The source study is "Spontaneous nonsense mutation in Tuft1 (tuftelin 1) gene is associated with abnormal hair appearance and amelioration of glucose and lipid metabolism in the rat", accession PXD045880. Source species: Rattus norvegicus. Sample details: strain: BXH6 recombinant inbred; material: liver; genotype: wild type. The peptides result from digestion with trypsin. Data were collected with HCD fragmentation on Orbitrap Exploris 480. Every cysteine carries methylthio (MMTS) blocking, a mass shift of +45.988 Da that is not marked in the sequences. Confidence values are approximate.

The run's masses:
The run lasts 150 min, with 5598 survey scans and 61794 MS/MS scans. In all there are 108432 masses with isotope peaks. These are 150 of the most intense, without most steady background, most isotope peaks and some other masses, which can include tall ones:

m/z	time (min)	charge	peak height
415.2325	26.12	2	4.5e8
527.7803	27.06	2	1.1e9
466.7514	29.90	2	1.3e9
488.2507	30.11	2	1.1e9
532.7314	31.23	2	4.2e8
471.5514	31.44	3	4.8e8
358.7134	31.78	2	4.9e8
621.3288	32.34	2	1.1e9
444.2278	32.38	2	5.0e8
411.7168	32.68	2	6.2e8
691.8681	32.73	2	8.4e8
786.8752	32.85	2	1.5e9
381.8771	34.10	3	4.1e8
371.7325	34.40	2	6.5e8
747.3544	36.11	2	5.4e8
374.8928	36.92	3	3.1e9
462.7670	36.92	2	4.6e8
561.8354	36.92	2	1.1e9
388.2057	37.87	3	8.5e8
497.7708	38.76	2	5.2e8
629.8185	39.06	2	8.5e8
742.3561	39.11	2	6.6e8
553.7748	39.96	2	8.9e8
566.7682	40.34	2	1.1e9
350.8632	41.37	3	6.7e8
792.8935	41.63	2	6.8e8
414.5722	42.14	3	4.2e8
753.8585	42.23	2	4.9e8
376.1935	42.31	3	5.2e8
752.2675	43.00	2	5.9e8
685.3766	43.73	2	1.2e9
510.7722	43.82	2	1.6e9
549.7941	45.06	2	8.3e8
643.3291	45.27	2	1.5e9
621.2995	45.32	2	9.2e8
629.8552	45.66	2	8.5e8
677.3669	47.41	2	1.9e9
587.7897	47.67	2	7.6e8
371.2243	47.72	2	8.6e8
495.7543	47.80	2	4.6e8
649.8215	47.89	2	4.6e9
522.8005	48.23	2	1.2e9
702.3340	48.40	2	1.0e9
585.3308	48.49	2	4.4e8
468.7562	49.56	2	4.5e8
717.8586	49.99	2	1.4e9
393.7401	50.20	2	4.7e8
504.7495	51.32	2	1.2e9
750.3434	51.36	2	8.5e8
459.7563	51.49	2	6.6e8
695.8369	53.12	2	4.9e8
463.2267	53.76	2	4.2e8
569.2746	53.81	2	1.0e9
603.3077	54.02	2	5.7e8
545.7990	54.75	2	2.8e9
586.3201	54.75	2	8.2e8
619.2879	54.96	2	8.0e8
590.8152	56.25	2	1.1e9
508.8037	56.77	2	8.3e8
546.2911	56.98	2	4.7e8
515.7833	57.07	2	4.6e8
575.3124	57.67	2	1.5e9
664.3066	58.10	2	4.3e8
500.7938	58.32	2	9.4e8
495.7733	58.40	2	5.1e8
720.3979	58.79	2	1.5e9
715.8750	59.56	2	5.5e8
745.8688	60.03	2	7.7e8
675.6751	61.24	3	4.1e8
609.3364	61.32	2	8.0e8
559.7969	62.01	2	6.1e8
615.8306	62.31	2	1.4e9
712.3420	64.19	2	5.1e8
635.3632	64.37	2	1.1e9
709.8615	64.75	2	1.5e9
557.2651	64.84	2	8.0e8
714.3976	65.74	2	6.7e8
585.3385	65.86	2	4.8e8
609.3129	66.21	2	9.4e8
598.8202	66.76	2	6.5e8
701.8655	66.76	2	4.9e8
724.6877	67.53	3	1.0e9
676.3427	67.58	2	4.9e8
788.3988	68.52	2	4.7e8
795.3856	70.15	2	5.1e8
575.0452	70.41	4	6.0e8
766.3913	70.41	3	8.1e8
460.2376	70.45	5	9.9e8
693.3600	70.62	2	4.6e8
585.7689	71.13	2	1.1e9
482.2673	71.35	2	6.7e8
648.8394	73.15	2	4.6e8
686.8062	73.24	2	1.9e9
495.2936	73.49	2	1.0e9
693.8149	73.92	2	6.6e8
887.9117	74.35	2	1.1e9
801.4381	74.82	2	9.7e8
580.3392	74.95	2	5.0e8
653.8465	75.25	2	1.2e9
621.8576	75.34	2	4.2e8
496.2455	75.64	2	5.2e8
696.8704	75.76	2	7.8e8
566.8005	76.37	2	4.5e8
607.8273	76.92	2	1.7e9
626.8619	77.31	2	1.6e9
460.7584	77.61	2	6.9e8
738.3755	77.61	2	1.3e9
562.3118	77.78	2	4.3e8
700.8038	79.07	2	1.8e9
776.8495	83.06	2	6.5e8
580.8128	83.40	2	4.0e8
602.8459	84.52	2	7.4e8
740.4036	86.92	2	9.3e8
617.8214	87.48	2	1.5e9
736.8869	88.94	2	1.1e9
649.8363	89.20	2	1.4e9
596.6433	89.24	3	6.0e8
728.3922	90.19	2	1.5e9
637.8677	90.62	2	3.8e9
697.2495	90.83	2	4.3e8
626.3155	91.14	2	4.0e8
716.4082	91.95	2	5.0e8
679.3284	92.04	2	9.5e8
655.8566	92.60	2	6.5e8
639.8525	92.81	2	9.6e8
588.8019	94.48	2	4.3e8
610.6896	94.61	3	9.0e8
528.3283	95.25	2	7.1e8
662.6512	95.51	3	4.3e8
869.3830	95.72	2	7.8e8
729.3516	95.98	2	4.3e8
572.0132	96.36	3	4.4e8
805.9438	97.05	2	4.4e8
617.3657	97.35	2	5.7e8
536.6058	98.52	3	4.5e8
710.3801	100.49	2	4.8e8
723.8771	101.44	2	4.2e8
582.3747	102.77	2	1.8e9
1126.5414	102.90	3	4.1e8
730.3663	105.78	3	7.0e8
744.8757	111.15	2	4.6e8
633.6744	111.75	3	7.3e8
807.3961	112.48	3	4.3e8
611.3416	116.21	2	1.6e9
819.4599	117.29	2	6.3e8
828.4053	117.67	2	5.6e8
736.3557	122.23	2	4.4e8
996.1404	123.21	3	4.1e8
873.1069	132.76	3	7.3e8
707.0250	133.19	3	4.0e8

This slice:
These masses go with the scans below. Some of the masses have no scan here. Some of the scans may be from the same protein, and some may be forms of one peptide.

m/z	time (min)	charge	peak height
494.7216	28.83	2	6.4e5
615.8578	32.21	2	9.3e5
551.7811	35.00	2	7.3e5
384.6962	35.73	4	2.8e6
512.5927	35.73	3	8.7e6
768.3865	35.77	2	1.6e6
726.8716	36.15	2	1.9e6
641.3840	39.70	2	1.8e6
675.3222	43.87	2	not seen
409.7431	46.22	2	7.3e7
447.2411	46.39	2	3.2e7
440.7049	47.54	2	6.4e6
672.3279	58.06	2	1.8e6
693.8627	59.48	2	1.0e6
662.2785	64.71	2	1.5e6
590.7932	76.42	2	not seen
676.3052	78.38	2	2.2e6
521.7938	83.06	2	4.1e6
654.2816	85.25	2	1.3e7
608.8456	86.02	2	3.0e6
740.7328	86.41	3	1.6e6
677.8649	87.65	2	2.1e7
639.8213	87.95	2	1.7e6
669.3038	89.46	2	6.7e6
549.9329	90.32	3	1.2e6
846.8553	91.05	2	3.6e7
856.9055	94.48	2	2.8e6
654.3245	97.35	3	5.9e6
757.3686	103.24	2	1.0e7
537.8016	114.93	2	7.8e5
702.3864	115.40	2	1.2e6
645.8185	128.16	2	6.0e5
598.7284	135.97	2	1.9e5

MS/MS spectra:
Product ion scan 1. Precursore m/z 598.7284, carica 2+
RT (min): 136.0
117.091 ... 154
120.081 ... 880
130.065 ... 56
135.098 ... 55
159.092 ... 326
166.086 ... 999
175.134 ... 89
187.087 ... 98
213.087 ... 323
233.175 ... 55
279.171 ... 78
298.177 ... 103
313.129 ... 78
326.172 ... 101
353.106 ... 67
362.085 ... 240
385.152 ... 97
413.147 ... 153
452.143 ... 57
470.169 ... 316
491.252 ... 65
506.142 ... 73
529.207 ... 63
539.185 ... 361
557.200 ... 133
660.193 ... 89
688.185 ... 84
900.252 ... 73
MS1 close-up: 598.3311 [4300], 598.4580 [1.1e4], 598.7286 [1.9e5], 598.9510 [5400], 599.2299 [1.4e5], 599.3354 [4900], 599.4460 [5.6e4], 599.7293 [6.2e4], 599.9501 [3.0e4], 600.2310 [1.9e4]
Fragment matches: 120.081 = imm. F; 159.092 = imm. W; 166.086 = y1; 213.087 = int. PD; 279.171 = y2; 326.172 = int. PDI; 362.085 = int. CPD; 385.152 = a3; 413.147 = b3; 470.169 = b4; 491.252 = y4; 529.207 = a5; 539.185 = b5-H2O; 557.200 = b5; 688.185 = b6-H2O
Match: [Gln->pyro-Glu]-QDWGSCPDIF (high)

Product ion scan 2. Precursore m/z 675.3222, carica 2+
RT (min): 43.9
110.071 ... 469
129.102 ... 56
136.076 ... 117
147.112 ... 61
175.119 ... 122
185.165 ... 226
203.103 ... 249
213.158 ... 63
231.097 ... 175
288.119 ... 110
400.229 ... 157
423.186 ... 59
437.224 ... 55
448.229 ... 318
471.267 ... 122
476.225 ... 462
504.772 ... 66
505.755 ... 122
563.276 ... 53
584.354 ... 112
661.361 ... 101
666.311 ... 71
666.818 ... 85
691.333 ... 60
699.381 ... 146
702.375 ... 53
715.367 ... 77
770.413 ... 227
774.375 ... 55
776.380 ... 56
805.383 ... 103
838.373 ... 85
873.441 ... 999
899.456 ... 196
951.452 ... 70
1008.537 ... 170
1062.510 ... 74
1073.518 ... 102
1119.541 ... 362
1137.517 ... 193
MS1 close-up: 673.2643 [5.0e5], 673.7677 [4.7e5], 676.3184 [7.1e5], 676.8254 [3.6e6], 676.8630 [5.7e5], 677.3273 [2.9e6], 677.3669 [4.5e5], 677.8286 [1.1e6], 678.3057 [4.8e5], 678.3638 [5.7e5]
Fragment matches: 136.076 = imm. Y; 175.119 = y1; 203.103 = a2; 231.097 = b2; 288.119 = b3; 400.229 = y3; 471.267 = y4; 584.354 = y5; 666.311 = p-H2O^2; 666.818 = p-H2O^2 isotope; 699.381 = y6; 770.413 = y7; 899.456 = y8; 1062.510 = y9; 1119.541 = y10
Match: TEGYEADLAPQR (high)

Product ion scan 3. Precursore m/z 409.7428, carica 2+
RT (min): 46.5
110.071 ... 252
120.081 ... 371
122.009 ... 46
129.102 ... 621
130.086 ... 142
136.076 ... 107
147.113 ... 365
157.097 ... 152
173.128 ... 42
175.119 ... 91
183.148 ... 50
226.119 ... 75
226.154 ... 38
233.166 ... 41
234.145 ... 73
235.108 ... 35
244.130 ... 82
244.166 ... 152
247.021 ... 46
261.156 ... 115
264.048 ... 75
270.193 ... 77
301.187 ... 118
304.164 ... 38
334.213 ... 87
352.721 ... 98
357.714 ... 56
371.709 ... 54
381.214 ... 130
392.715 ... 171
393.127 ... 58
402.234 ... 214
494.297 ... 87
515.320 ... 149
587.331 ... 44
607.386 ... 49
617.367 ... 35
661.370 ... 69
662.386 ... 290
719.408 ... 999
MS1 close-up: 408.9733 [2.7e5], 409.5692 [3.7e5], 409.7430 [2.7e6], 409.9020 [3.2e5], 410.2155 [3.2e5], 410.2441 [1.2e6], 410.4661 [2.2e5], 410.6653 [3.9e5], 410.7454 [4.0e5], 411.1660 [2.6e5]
Fragment matches: 120.081 = imm. F; 129.102 = a2; 130.086 = y1-NH3; 147.113 = y1; 157.097 = b2; 226.154 = y2-H2O; 244.166 = y2; 301.187 = y3; 304.164 = b3; 402.234 = y4; 515.320 = y5; 662.386 = y6; 719.408 = y7
Match: VGFITGPK (high)

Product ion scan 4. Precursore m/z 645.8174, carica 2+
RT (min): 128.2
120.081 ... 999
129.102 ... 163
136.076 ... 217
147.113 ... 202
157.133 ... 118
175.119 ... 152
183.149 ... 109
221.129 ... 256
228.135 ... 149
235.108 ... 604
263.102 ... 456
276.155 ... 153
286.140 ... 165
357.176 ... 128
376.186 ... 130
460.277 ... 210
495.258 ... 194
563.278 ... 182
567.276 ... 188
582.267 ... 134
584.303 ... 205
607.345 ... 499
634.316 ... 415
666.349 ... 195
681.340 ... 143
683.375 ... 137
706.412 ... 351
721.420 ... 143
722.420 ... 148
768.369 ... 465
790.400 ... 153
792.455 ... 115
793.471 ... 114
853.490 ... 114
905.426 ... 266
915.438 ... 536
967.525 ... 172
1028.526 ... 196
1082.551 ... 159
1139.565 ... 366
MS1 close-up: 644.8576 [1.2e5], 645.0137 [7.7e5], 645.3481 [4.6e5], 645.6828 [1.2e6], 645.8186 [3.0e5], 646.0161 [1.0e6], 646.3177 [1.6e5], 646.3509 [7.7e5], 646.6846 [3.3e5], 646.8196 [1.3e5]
Fragment matches: 120.081 = imm. F; 175.119 = y1; 235.108 = a2; 263.102 = b2; 376.186 = b3; 495.258 = int. FLFS; 582.267 = y4; 681.340 = y5; 768.369 = y6; 915.438 = y7; 1028.526 = y8
Match: DFLFSVMFER (high)

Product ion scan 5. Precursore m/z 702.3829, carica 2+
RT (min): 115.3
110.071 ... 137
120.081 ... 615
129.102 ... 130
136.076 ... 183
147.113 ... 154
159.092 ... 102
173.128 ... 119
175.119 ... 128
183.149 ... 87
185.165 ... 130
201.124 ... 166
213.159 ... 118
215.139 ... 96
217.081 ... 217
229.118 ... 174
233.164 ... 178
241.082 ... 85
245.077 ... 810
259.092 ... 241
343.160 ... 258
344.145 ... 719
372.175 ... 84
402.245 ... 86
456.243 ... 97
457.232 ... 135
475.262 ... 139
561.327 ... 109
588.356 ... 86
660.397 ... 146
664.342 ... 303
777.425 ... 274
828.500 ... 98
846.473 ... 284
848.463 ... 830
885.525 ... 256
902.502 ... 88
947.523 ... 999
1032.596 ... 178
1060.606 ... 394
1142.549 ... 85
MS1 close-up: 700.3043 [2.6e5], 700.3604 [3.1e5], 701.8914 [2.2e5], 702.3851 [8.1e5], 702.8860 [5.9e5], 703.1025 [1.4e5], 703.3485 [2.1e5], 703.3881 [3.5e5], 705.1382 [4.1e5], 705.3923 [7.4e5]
Fragment matches: 129.102 = y1-H2O; 147.113 = y1; 159.092 = imm. W; 173.128 = int. SI-CO; 185.165 = int. VI-CO; 201.124 = int. SI; 213.159 = int. VI; 215.139 = int. IT; 217.081 = a2; 229.118 = int. EV; 245.077 = b2; 344.145 = b3; 457.232 = b4; 561.327 = y5; 660.397 = y6; 846.473 = y7; 947.523 = y8; 1060.606 = y9
Match: DEVITWVDSIVK (fairly high)

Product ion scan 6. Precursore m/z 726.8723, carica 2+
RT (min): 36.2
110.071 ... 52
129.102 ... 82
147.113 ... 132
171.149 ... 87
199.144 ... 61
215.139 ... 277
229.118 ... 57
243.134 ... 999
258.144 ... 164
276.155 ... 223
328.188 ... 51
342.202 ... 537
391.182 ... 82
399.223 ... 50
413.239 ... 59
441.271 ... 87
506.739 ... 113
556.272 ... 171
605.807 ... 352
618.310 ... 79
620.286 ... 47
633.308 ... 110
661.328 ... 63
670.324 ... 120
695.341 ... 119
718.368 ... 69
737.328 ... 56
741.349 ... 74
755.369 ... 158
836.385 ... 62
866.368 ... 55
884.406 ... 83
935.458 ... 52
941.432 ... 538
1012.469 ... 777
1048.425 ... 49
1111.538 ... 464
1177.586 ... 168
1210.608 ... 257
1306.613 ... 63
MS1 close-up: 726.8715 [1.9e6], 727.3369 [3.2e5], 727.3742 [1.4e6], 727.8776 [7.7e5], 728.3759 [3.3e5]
Fragment matches: 110.071 = imm. H; 129.102 = y1-H2O; 147.113 = y1; 171.149 = int. VV-CO; 199.144 = int. VV; 215.139 = a2; 229.118 = int. EV; 243.134 = b2; 258.144 = y2-H2O; 276.155 = y2; 328.188 = int. EVV; 342.202 = b3; 391.182 = y3; 399.223 = int. EVVA; 441.271 = b4; 506.739 = y9^2; 556.272 = y10^2; 605.807 = y11^2; 618.310 = y5; 661.328 = y12-H2O^2; 670.324 = y12^2; 755.369 = y6; 884.406 = y7; 941.432 = y8; 1012.469 = y9; 1111.538 = y10; 1177.586 = b11; 1210.608 = y11
Match: IEVVAGEHNIDEK (high)

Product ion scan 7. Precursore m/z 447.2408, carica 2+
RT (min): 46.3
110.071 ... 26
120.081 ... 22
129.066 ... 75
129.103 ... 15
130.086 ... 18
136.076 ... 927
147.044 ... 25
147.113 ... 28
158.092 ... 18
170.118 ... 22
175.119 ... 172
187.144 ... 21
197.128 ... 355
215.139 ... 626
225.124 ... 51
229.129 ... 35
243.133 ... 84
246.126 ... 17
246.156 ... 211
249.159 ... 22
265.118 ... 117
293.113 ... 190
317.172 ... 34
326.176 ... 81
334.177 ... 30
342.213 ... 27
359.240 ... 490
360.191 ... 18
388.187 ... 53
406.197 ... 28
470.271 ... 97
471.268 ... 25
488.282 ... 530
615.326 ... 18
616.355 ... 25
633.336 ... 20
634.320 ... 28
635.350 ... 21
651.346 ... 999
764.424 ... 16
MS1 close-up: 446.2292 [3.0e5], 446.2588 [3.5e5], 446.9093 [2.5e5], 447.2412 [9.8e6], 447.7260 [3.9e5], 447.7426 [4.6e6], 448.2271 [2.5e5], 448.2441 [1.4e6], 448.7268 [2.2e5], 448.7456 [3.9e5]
Fragment matches: 136.076 = imm. Y; 158.092 = y1-NH3; 175.119 = y1; 215.139 = a2; 225.124 = b2-H2O; 229.129 = y2-NH3; 243.133 = b2; 246.156 = y2; 265.118 = int. YE-CO; 293.113 = int. YE; 317.172 = y5-H2O^2; 326.176 = y5^2; 342.213 = y3-NH3; 359.240 = y3; 388.187 = b3-H2O; 406.197 = b3; 470.271 = y4-H2O; 488.282 = y4; 633.336 = y5-H2O; 634.320 = y5-NH3; 651.346 = y5; 764.424 = y6
Match: EIYELAR (high)

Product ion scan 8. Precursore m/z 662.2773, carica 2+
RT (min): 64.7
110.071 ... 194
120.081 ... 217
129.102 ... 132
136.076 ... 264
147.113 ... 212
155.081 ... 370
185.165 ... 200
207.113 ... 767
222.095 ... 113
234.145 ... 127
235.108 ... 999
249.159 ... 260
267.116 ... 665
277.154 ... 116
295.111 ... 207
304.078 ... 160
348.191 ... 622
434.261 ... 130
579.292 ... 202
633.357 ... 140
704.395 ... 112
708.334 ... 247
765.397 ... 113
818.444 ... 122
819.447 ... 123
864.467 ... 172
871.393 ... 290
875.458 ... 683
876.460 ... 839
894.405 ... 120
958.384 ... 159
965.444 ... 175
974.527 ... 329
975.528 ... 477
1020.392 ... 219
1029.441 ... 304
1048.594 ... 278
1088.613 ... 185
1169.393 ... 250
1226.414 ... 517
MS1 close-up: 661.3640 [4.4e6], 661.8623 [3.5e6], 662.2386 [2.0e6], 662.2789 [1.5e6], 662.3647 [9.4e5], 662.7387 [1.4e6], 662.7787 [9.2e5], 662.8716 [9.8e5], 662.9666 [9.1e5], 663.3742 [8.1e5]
Fragment matches: 129.102 = y1-H2O; 136.076 = imm. Y; 147.113 = y1; 267.116 = a2; 295.111 = b2; 894.405 = y8-CH4SO; 965.444 = y9-CH4SO; 1029.441 = y9
Match: MYASM[Oxidation]SDCLIK (low)
Further peaks fit a co-eluting peptide: SFLVGNAAQSLSK/2 at m/z 661.36, with 234.145 = y2; 235.108 = b2; 348.191 = b3; 434.261 = y4; 633.357 = y6; 704.395 = y7; 875.458 = y9; 974.527 = y10

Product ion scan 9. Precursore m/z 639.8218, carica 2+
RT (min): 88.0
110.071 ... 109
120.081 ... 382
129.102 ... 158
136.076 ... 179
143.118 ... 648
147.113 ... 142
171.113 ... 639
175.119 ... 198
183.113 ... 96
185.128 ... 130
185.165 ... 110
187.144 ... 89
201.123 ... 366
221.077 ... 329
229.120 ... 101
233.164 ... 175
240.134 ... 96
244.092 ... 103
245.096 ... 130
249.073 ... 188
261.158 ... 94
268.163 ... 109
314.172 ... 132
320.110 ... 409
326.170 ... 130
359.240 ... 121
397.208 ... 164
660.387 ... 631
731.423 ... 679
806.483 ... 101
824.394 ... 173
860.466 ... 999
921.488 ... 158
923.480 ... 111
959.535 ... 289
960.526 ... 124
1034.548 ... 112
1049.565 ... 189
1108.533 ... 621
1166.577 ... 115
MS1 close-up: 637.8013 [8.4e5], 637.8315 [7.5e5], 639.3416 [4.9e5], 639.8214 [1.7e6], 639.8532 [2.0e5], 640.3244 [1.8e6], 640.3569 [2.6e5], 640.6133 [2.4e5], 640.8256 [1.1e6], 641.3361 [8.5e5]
Fragment matches: 143.118 = a2; 171.113 = b2; 175.119 = y1; 185.128 = int. IA; 201.123 = int. VE-CO; 221.077 = int. VC-CO; 229.120 = int. VE; 249.073 = int. VC; 320.110 = b3; 359.240 = y3; 660.387 = y6; 731.423 = y7; 860.466 = y8; 959.535 = y9; 1108.533 = y10
Match: AVCVEAGMIALR (high)

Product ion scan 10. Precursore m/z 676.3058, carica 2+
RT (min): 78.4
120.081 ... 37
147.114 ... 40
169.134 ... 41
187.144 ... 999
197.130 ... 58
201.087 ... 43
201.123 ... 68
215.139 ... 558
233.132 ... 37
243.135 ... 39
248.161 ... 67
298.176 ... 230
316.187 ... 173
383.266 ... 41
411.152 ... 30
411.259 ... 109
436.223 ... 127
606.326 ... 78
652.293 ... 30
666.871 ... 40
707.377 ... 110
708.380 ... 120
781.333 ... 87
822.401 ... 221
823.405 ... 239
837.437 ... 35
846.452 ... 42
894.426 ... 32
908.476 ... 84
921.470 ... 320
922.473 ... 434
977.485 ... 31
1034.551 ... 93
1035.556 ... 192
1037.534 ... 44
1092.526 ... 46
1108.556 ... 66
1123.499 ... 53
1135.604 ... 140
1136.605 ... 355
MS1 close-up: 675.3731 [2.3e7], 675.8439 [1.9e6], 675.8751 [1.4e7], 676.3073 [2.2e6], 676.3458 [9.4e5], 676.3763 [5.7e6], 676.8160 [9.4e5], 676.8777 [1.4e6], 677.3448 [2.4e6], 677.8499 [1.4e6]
Fragment matches: 201.123 = a2; 411.152 = y3; 652.293 = y5; 781.333 = y6; 894.426 = y7; 1123.499 = y9
Match: EVNDIEQICSR (fairly high)

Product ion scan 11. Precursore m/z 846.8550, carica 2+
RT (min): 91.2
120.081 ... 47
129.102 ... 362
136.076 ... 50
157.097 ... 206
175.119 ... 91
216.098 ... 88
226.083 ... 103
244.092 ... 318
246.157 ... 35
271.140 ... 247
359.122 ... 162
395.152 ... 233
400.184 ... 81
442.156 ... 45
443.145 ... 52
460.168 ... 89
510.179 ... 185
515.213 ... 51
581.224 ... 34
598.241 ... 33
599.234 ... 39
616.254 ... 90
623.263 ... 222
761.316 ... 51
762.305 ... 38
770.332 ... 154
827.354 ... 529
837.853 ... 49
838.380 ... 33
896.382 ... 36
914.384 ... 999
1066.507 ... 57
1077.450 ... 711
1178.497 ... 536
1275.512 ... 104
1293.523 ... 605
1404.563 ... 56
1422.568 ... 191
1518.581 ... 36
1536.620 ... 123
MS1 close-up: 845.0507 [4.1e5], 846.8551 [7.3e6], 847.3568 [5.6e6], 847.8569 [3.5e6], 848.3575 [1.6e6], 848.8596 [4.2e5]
Fragment matches: 120.081 = imm. F; 129.102 = a2; 136.076 = imm. Y; 157.097 = b2; 175.119 = y1; 216.098 = int. NE-CO; 226.083 = int. NE-H2O; 244.092 = int. NE; 246.157 = y2; 271.140 = b3; 359.122 = int. NED; 395.152 = y3; 400.184 = b4; 460.168 = int. NEDT; 510.179 = y4; 515.213 = b5; 598.241 = b6-H2O; 599.234 = b6-NH3; 616.254 = b6; 623.263 = y5; 761.316 = b7-H2O; 770.332 = y6; 827.354 = y7; 837.853 = p-H2O^2; 896.382 = y8-H2O; 914.384 = y8; 1077.450 = y9; 1178.497 = y10; 1275.512 = y11-H2O; 1293.523 = y11; 1404.563 = y12-H2O; 1422.568 = y12; 1518.581 = b14; 1536.620 = y13
Match: GVNEDTYSGFLDCAR (high)

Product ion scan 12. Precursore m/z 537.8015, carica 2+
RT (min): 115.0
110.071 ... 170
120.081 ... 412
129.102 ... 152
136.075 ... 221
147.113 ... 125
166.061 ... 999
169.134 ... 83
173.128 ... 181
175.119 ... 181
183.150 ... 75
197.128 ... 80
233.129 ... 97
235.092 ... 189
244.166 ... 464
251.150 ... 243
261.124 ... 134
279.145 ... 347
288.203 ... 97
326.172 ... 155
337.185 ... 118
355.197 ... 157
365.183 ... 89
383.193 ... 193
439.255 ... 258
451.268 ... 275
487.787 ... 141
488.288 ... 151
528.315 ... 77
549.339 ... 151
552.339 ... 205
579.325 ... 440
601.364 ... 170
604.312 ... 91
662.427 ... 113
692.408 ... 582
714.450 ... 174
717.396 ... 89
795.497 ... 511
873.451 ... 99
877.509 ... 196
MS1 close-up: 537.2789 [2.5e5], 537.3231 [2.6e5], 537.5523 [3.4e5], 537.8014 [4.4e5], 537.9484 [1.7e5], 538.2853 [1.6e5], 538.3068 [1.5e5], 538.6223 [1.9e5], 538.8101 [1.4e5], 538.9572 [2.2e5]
Fragment matches: 136.075 = imm. Y; 175.119 = y1; 288.203 = y2; 355.197 = a4; 365.183 = b4-H2O; 383.193 = b4; 451.268 = y3; 579.325 = y4; 692.408 = y5
Match: [Gln->pyro-Glu]-QASILQYLR (high)

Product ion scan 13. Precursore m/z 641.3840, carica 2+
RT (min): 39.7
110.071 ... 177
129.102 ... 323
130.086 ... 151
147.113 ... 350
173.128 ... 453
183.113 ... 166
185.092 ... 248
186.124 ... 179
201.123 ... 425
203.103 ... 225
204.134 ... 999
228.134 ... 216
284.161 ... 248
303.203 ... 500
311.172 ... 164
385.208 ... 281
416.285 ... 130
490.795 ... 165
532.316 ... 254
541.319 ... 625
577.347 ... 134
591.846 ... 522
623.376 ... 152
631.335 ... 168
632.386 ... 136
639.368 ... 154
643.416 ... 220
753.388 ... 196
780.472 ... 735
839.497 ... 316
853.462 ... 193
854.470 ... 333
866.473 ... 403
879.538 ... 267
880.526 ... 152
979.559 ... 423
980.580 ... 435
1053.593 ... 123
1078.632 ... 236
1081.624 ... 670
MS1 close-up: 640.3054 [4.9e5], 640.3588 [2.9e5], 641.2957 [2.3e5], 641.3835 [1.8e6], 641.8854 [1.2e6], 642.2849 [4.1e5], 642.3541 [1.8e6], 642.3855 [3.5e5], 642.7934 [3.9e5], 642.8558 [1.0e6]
Fragment matches: 110.071 = imm. H; 129.102 = y1-H2O; 130.086 = y1-NH3; 147.113 = y1; 173.128 = a2; 183.113 = b2-H2O; 185.092 = int. TT-H2O; 186.124 = y2-H2O; 201.123 = b2; 203.103 = int. TT; 204.134 = y2; 228.134 = int. NI; 284.161 = b3-H2O; 303.203 = y3; 311.172 = b6-H2O^2; 385.208 = b4-H2O; 416.285 = y4; 490.795 = y9^2; 532.316 = y10-H2O^2; 541.319 = y10^2; 591.846 = y11^2; 643.416 = y6; 753.388 = b7; 780.472 = y7; 866.473 = b8; 879.538 = y8; 979.559 = b9; 980.580 = y9; 1078.632 = b10; 1081.624 = y10
Match: VTTTVHNIIVGK (high)

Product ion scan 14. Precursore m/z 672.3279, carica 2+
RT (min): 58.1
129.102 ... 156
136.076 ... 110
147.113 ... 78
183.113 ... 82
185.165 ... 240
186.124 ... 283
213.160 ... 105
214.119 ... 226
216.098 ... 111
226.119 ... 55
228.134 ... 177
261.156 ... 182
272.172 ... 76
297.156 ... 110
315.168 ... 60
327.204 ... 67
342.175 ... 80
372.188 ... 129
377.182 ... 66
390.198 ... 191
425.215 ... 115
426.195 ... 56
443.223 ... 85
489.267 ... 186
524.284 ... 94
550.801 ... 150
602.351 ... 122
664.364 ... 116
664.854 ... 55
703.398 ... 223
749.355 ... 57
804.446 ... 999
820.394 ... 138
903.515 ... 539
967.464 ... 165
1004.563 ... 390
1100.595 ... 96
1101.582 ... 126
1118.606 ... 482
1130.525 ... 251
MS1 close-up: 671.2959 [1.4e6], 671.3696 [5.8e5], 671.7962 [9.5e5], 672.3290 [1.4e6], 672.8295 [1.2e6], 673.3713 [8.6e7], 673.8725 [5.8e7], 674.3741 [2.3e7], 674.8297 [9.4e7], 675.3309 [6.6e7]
Fragment matches: 136.076 = imm. Y; 186.124 = a2; 214.119 = b2; 272.172 = y2; 377.182 = b3; 749.355 = y6; 820.394 = y7; 967.464 = y8; 1130.525 = y9
Match: NVYFAQYGEPR (high)

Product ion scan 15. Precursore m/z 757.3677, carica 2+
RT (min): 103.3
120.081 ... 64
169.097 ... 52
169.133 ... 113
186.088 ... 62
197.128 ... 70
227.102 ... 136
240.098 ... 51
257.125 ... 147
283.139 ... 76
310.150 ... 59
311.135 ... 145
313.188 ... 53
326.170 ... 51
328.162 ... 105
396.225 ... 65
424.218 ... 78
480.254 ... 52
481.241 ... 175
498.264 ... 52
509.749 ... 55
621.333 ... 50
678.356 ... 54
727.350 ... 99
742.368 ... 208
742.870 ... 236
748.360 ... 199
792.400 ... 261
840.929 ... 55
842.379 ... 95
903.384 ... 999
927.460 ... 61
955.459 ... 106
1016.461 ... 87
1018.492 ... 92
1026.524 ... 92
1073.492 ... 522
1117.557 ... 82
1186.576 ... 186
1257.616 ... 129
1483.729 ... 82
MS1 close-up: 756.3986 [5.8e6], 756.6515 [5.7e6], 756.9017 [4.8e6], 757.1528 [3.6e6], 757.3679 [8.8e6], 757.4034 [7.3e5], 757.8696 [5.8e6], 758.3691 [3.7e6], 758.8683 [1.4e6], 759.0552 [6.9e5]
Fragment matches: 120.081 = imm. F; 186.088 = b2; 240.098 = b3-NH3; 257.125 = b3; 310.150 = b4-H2O; 311.135 = b4-NH3; 313.188 = int. GAAL; 328.162 = b4; 424.218 = b5-NH3; 480.254 = b6-H2O; 481.241 = b6-NH3; 498.264 = b6; 748.360 = p-H2O^2; 903.384 = y7; 1016.461 = y8; 1073.492 = y9; 1186.576 = y10; 1257.616 = y11
Match: QGAALGIPYFTACR (fairly high)

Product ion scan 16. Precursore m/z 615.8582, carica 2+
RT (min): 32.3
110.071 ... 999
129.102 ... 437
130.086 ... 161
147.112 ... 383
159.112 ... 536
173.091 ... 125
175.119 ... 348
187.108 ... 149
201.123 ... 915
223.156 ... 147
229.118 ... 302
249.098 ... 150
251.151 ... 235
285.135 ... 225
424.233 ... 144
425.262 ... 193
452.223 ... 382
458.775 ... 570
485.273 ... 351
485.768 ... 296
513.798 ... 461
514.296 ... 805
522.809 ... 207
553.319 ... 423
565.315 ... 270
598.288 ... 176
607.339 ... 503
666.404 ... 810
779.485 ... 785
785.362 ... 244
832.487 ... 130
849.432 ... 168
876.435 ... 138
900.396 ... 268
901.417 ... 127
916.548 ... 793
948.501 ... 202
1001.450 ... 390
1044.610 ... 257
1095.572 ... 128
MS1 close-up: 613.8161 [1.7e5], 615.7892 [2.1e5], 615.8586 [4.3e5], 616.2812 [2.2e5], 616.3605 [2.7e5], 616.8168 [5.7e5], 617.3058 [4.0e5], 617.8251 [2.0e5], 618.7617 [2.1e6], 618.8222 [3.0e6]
Fragment matches: 110.071 = imm. H; 159.112 = a2; 175.119 = y1; 187.108 = b2; 223.156 = int. HL-CO; 251.151 = int. HL; 424.233 = a4; 425.262 = y3; 452.223 = b4; 458.775 = y7^2; 514.296 = y8-NH3^2; 522.809 = y8^2; 553.319 = y4; 565.315 = b5; 607.339 = p-NH3^2; 666.404 = y5; 779.485 = y6; 916.548 = y7; 1044.610 = y8
Match: SVQHLIQHLR (high)

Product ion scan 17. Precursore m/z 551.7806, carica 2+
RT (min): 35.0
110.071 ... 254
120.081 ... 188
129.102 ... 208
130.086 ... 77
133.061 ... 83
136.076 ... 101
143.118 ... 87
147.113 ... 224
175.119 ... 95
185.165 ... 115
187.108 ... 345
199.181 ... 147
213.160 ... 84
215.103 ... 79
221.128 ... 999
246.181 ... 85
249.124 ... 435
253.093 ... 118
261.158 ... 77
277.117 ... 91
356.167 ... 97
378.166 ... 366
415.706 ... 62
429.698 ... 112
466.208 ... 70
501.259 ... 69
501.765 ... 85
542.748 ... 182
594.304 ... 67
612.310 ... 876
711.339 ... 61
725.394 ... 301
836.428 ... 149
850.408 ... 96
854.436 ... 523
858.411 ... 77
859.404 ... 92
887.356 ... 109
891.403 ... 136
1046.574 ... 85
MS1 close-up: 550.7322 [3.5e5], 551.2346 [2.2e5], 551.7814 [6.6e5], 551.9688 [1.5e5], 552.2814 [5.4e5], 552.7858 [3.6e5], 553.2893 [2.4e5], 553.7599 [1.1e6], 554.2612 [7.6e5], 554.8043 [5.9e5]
Fragment matches: 110.071 = imm. H; 120.081 = imm. F; 129.102 = y1-H2O; 130.086 = y1-NH3; 147.113 = y1; 221.128 = a2; 249.124 = b2; 277.117 = int. FE; 378.166 = b3; 466.208 = int. PSSGH; 501.259 = y9^2; 501.765 = y9^2 isotope; 594.304 = y6-H2O; 612.310 = y6; 725.394 = y7; 836.428 = y8-H2O; 854.436 = y8
Match: TFELPSSGHK (high)

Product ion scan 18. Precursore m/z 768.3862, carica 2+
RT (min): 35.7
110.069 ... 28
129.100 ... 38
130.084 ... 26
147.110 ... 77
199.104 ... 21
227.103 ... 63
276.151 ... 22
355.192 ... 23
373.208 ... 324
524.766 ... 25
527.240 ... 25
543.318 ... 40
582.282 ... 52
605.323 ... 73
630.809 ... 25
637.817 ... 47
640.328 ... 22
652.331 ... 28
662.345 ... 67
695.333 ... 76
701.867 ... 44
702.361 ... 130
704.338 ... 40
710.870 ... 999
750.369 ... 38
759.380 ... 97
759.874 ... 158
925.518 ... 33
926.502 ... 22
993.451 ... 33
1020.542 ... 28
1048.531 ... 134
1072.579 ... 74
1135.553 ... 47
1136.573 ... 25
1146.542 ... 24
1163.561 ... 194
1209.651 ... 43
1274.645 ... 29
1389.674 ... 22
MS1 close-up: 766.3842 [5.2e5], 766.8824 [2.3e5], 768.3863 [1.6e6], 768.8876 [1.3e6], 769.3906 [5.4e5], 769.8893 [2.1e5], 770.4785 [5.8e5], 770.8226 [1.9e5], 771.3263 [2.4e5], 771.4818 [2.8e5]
Fragment matches: 110.069 = imm. H; 147.110 = y1; 227.103 = int. PE; 276.151 = y2; 355.192 = y3-H2O; 373.208 = y3; 543.318 = y5; 582.282 = b10^2; 605.323 = y10^2; 630.809 = b11^2; 652.331 = int. PNHFR; 662.345 = y11^2; 695.333 = b12^2; 701.867 = y12-H2O^2; 702.361 = y12-NH3^2; 710.870 = y12^2; 759.380 = p-H2O^2; 759.874 = p-NH3^2; 925.518 = y8; 993.451 = b8; 1072.579 = y9; 1146.542 = b10-NH3; 1163.561 = b10; 1209.651 = y10; 1389.674 = b12
Match: DPNHFRPEGLPEK (high)

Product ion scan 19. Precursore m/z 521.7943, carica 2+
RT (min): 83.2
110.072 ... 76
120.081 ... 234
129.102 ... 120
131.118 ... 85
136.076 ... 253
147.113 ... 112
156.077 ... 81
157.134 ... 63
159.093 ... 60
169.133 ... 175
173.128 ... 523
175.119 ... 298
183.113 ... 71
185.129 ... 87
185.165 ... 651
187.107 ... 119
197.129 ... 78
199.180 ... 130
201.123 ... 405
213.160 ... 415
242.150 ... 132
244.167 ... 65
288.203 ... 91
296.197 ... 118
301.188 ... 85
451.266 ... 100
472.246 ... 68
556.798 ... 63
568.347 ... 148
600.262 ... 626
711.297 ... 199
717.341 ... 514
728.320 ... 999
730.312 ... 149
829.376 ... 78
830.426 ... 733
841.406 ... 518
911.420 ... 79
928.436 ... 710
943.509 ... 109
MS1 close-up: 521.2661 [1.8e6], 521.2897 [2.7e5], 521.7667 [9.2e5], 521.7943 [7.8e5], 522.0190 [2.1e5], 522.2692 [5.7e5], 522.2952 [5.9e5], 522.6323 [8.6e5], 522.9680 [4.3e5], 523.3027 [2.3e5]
Fragment matches: 129.102 = y1-H2O; 147.113 = y1; 185.165 = a2; 213.160 = b2; 244.167 = y2; 301.188 = y3; 568.347 = y6; 717.341 = y7; 830.426 = y8; 943.509 = y9
Match: VLLCGPIGPK (high)
Further peaks fit a co-eluting peptide: LSIQCYLR/2 at m/z 521.27, with 175.119 = y1; 201.123 = b2; 288.203 = y2; 451.266 = y3; 600.262 = y4; 728.320 = y5; 841.406 = y6; 928.436 = y7

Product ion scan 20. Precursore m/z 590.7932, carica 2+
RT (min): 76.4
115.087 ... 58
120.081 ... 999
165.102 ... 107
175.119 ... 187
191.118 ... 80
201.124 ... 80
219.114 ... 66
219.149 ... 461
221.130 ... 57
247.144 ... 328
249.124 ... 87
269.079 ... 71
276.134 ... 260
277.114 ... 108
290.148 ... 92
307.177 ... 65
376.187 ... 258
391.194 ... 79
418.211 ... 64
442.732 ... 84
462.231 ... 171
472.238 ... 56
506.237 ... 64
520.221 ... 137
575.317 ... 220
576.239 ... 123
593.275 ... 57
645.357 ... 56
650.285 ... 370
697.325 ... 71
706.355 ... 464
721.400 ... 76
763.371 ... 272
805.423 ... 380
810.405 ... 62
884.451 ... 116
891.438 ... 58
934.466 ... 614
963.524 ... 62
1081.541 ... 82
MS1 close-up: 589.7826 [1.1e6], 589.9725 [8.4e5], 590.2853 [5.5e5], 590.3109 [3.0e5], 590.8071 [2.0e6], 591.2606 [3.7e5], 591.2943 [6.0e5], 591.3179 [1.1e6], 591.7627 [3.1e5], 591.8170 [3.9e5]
Fragment matches: 120.081 = imm. F; 175.119 = y1; 290.148 = y2; 418.211 = y4; 506.237 = b4; 763.371 = b6; 891.438 = b8
Match: RFDSEKAGDR (fairly high)

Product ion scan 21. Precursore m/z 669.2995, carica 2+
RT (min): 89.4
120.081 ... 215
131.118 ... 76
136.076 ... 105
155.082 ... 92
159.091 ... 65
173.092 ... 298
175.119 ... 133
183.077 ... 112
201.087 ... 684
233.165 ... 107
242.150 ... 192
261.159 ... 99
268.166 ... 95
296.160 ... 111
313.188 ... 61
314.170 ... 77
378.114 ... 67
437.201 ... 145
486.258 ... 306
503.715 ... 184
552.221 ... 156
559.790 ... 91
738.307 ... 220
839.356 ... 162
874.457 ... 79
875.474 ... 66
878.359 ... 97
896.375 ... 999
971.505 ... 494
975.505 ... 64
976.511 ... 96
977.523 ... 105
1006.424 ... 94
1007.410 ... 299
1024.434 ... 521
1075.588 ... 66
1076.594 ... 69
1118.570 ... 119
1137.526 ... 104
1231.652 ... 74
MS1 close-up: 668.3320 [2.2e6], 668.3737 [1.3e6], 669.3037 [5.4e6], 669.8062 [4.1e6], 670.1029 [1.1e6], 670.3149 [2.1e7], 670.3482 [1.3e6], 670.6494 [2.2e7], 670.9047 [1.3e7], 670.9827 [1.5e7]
Fragment matches: 159.091 = imm. W; 173.092 = a2; 175.119 = y1; 183.077 = b2-H2O; 201.087 = b2; 242.150 = int. IQ; 296.160 = b3-H2O; 313.188 = int. AIQ; 314.170 = b3; 378.114 = int. DLC; 437.201 = y3; 503.715 = y8-H2O^2; 552.221 = y4; 738.307 = y5; 839.356 = y6; 878.359 = y7-H2O; 896.375 = y7; 1006.424 = y8-H2O; 1007.410 = y8-NH3; 1024.434 = y8; 1137.526 = y9
Match: EAIQGTWDLCR (fairly high)

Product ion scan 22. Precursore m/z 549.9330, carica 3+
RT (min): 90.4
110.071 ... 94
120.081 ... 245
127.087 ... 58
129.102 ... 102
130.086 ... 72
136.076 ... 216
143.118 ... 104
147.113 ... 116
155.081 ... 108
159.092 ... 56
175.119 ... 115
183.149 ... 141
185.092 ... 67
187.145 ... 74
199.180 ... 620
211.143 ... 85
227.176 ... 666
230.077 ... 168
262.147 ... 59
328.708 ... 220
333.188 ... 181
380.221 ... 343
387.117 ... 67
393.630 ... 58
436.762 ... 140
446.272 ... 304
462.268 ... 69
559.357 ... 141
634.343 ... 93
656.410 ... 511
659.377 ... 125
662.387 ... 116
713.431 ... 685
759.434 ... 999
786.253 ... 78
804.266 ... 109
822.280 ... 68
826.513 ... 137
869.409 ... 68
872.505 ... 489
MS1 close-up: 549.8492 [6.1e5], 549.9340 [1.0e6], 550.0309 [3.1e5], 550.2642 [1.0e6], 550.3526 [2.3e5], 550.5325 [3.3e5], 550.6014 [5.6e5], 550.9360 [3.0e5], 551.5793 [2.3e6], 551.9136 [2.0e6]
Fragment matches: 175.119 = y1; 230.077 = b2; 328.708 = y6^2; 333.188 = y3; 446.272 = y4; 559.357 = y5; 656.410 = y6; 713.431 = y7; 804.266 = b8-H2O; 822.280 = b8; 826.513 = y8
Match: NDSPCGTTIGPILASR (high)

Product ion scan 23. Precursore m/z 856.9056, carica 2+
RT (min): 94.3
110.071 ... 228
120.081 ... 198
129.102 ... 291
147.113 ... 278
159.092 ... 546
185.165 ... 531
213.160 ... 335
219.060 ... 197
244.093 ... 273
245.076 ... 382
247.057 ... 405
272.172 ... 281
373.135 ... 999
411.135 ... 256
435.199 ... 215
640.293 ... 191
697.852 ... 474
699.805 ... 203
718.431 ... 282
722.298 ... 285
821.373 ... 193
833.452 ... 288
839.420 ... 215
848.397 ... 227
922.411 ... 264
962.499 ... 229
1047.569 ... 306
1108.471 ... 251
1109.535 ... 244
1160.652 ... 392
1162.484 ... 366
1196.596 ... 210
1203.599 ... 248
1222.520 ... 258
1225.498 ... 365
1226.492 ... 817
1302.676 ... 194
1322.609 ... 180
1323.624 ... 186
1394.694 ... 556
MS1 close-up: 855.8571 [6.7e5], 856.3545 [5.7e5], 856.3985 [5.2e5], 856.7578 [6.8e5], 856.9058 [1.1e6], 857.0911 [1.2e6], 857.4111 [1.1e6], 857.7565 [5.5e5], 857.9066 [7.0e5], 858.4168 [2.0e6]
Fragment matches: 129.102 = y1-H2O; 147.113 = y1; 411.135 = y3; 435.199 = b3; 848.397 = p-NH3^2; 1203.599 = b10; 1302.676 = b11
Match: YRDPLETLSQVCDK (fairly high)

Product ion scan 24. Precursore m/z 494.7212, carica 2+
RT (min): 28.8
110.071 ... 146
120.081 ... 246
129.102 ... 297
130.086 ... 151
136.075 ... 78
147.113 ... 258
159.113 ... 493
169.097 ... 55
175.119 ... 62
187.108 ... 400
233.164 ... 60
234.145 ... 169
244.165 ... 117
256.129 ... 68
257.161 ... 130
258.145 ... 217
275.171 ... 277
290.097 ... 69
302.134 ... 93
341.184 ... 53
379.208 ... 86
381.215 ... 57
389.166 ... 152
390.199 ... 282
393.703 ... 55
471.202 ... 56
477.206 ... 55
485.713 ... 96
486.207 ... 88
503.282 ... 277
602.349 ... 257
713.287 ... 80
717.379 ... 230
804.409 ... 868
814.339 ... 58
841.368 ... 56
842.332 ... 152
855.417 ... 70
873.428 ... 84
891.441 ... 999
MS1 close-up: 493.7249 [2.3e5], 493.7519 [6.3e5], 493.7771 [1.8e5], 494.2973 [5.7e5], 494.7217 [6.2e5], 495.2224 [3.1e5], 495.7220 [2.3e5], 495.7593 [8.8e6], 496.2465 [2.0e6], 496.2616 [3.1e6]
Fragment matches: 120.081 = imm. F; 129.102 = y1-H2O; 130.086 = y1-NH3; 136.075 = imm. Y; 147.113 = y1; 258.145 = y2-H2O; 485.713 = p-H2O^2; 486.207 = p-NH3^2; 713.287 = b5; 814.339 = a6; 841.368 = y6; 842.332 = b6
Match: FCRPYEK (fairly high)

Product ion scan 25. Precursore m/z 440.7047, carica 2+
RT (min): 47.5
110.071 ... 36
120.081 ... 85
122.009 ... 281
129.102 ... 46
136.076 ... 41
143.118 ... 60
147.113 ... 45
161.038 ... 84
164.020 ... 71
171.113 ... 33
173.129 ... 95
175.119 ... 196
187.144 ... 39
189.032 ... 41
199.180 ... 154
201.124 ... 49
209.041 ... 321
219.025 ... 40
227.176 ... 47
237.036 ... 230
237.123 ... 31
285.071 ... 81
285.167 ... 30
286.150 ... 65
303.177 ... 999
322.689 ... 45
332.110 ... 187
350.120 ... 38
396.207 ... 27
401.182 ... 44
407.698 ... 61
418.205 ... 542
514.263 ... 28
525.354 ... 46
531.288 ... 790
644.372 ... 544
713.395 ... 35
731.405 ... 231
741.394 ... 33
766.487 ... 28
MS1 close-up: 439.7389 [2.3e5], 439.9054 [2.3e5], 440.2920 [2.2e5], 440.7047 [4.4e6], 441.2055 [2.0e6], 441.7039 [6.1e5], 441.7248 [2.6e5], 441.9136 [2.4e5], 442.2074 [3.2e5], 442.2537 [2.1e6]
Fragment matches: 122.009 = a1; 173.129 = int. SL-CO; 175.119 = y1; 199.180 = int. LI-CO; 201.124 = int. SL; 209.041 = a2; 219.025 = b2-H2O; 227.176 = int. LI; 237.036 = b2; 285.167 = y2-H2O; 286.150 = y2-NH3; 303.177 = y2; 322.689 = y5^2; 332.110 = b3-H2O; 350.120 = b3; 401.182 = y3-NH3; 418.205 = y3; 514.263 = y4-NH3; 531.288 = y4; 644.372 = y5; 713.395 = y6-H2O; 731.405 = y6
Match: CSLIDQR (high)

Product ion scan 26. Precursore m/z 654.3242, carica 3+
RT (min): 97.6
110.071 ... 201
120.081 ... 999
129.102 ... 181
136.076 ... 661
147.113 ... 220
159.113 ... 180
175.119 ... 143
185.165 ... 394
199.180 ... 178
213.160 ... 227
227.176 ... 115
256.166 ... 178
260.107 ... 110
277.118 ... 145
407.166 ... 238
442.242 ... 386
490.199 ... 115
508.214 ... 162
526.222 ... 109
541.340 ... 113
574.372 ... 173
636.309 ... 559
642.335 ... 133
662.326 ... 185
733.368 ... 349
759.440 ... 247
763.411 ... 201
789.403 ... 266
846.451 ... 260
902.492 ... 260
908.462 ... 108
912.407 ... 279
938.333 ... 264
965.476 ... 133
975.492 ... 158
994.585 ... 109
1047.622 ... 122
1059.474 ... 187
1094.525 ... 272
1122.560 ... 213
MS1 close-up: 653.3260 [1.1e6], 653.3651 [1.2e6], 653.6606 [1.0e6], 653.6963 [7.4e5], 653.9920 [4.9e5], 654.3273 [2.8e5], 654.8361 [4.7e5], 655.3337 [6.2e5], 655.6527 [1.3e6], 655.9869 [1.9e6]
Fragment matches: 120.081 = imm. F; 129.102 = y1-H2O; 147.113 = y1; 642.335 = b6; 763.411 = y6; 789.403 = b7; 902.492 = b8; 912.407 = y7; 1059.474 = y8
Match: RPPSGFFLFCSEFRPK (fairly high)

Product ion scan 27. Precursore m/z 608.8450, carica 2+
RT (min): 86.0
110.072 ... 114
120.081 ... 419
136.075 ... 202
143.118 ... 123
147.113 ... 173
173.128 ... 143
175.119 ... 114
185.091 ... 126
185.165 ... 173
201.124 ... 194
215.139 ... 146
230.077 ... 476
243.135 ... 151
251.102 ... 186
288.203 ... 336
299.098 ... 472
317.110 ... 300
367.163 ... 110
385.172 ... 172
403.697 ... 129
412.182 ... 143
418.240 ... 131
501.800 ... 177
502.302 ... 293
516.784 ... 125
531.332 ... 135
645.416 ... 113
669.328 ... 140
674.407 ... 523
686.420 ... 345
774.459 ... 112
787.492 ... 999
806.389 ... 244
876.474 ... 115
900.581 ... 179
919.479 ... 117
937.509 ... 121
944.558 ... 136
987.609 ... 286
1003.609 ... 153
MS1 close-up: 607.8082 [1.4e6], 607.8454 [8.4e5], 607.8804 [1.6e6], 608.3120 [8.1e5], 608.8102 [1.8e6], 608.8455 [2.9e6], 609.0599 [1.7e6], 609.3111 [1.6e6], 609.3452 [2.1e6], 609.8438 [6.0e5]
Fragment matches: 147.113 = y1; 173.128 = int. SI-CO; 201.124 = int. SI; 230.077 = b2; 299.098 = b3-H2O; 317.110 = b3; 412.182 = b4-H2O; 674.407 = y6; 787.492 = y7; 900.581 = y8; 987.609 = y9
Match: DNSILSVEVIK (high)

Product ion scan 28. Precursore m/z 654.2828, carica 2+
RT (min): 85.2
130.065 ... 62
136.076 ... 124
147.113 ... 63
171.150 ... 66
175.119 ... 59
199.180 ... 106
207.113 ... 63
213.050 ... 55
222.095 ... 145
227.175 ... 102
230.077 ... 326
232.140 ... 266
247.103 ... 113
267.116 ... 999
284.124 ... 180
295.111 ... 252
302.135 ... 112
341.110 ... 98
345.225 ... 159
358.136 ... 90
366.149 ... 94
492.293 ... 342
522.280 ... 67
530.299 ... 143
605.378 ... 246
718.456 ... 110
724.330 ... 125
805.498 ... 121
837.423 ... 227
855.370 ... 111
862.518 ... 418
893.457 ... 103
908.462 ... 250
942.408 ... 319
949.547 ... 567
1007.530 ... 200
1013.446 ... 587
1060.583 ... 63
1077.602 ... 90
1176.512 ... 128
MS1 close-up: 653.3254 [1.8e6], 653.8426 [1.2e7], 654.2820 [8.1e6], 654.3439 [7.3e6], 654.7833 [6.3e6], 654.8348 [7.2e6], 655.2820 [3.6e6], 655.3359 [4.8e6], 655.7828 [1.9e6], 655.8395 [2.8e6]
Fragment matches: 136.076 = imm. Y; 147.113 = y1; 267.116 = a2; 295.111 = b2; 366.149 = b3; 522.280 = y4; 724.330 = y6; 855.370 = y7; 942.408 = y8; 1013.446 = y9; 1176.512 = y10
Match: MYASMSDCLIK (high)

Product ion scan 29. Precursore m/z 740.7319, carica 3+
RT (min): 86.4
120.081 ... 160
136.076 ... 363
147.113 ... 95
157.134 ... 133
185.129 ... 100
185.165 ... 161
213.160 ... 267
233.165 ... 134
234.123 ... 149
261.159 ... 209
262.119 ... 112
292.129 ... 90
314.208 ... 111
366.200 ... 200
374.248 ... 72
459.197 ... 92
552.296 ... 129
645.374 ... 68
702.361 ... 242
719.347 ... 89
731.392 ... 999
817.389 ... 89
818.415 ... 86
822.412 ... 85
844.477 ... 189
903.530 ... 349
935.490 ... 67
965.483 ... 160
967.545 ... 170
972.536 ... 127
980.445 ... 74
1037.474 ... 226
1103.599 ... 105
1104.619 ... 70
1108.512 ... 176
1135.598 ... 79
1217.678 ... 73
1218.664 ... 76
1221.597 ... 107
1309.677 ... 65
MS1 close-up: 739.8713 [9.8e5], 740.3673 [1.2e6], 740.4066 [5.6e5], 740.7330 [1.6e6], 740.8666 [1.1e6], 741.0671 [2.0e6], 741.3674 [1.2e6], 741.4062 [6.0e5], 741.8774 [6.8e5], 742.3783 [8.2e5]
Fragment matches: 136.076 = imm. Y; 147.113 = y1; 185.165 = a2; 213.160 = b2; 292.129 = int. YQ; 314.208 = b3; 366.200 = y7^2; 731.392 = y7; 844.477 = y8; 972.536 = y9; 1135.598 = y10
Match: VLTPASTLQSSYQIPSEASIK (fairly high)

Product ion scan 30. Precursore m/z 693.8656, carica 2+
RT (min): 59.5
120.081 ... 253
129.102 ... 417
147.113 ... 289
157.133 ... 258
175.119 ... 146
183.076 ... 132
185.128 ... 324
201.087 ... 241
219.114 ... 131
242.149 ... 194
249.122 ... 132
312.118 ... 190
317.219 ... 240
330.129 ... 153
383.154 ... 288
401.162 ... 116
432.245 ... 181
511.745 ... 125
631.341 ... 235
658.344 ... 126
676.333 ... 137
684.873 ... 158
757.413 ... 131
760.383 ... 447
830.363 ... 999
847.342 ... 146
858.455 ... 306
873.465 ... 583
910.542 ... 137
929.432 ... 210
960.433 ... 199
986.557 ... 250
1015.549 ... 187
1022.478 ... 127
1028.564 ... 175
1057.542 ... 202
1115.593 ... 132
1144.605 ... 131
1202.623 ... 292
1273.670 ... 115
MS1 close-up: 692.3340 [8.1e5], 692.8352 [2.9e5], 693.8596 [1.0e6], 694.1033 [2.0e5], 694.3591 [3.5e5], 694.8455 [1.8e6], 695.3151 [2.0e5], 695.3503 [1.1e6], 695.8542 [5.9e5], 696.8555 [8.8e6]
Fragment matches: 129.102 = y1-H2O; 147.113 = y1; 183.076 = b2-H2O; 201.087 = b2; 312.118 = b3-H2O; 317.219 = y3; 330.129 = b3; 383.154 = b4-H2O; 401.162 = b4; 631.341 = y6; 760.383 = y7; 873.465 = y8; 986.557 = y9
Match: EAEALIEGEQLGK (high)

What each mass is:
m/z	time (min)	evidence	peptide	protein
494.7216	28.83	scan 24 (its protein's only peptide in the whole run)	FCRPYEK	Defa8 (rests on one peptide)
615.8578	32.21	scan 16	SVQHLIQHLR	Xpnpep3
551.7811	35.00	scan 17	TFELPSSGHK	Gsdmd
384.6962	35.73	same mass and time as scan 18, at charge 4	DPNHFRPEGLPEK	Saa4
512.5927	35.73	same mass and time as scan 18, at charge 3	DPNHFRPEGLPEK	Saa4
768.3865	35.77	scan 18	DPNHFRPEGLPEK	Saa4
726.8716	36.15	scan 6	IEVVAGEHNIDEK	F9
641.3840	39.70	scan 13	VTTTVHNIIVGK	Osbp
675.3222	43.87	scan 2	TEGYEADLAPQR	Zpr1
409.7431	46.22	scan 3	VGFITGPK	Aadat
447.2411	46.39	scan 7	EIYELAR	Aadat
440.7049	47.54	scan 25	CSLIDQR	Alcam
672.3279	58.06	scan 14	NVYFAQYGEPR	Dipk2a
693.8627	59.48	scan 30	EAEALIEGEQLGK	Ifit1bl
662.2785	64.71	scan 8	MYASM[Oxidation]SDCLIK (uncertain)	Slc25a22, if the peptide is right
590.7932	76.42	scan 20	RFDSEKAGDR	Psmc3
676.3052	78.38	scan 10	EVNDIEQICSR	Xpnpep3
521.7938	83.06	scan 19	VLLCGPIGPK	Adpgk
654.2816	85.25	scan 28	MYASMSDCLIK	Slc25a22
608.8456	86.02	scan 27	DNSILSVEVIK	Igtp
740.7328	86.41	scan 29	VLTPASTLQSSYQIPSEASIK	Dsg2
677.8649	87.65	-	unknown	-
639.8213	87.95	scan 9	AVCVEAGMIALR	Psmc3
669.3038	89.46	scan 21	EAIQGTWDLCR	Saa4
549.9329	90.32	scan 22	NDSPCGTTIGPILASR	Dnpep
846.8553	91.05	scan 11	GVNEDTYSGFLDCAR	Slc25a22
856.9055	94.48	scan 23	YRDPLETLSQVCDK	Igtp
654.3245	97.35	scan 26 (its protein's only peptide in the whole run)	RPPSGFFLFCSEFRPK	Hmgb3 (rests on one peptide)
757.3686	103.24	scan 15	QGAALGIPYFTACR	Cryz
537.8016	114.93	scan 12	[Gln->pyro-Glu]-QASILQYLR	F9
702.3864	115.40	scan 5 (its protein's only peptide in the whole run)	DEVITWVDSIVK	Integrin beta (A6IRK0) (rests on one peptide)
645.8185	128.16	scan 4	DFLFSVMFER	Micu2
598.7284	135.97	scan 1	[Gln->pyro-Glu]-QDWGSCPDIF	Osbp

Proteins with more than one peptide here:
- Scans 1 and 13: 2 peptides of Oxysterol-binding protein (Osbp, D4A9D8). These scans cover residues 576-587 and 796-805 of its 805 residues.
- Scans 3 and 7: 2 peptides of Kynurenine/alpha-aminoadipate aminotransferase, mitochondrial (Aadat, Q64602). These scans cover residues 215-221 and 271-278 of its 425 residues.
- Scans 6 and 12: 2 peptides of Coagulation factor IX (F9, P16296). These scans cover residues 276-288 and 366-374 of its 462 residues.
- Scans 9 and 20: 2 peptides of 26S proteasome regulatory subunit 6A (Psmc3, Q63569). These scans cover residues 295-304 and 398-409 of its 439 residues.
- Scans 10 and 16: 2 peptides of Xaa-Pro aminopeptidase 3 (Xpnpep3, B5DEQ3). These scans cover residues 235-244 and 494-504 of its 506 residues.
- Scans 11 and 28: 2 peptides of Mitochondrial glutamate carrier 1 (Slc25a22, A0A0G2K5L2). These scans cover residues 45-55 and 259-273 of its 323 residues. Scan 8 may belong here too.
- Scans 18 and 21: 2 peptides of Hermansky-Pudlak syndrome 5 protein homolog (Saa4, Q7TMC3). These scans cover residues 727-737 and 817-829 of its 830 residues.
- Scans 23 and 27: 2 peptides of Ac2-233 (Igtp, Q7TPJ1). These scans cover residues 774-787 and 1087-1097 of its 1431 residues.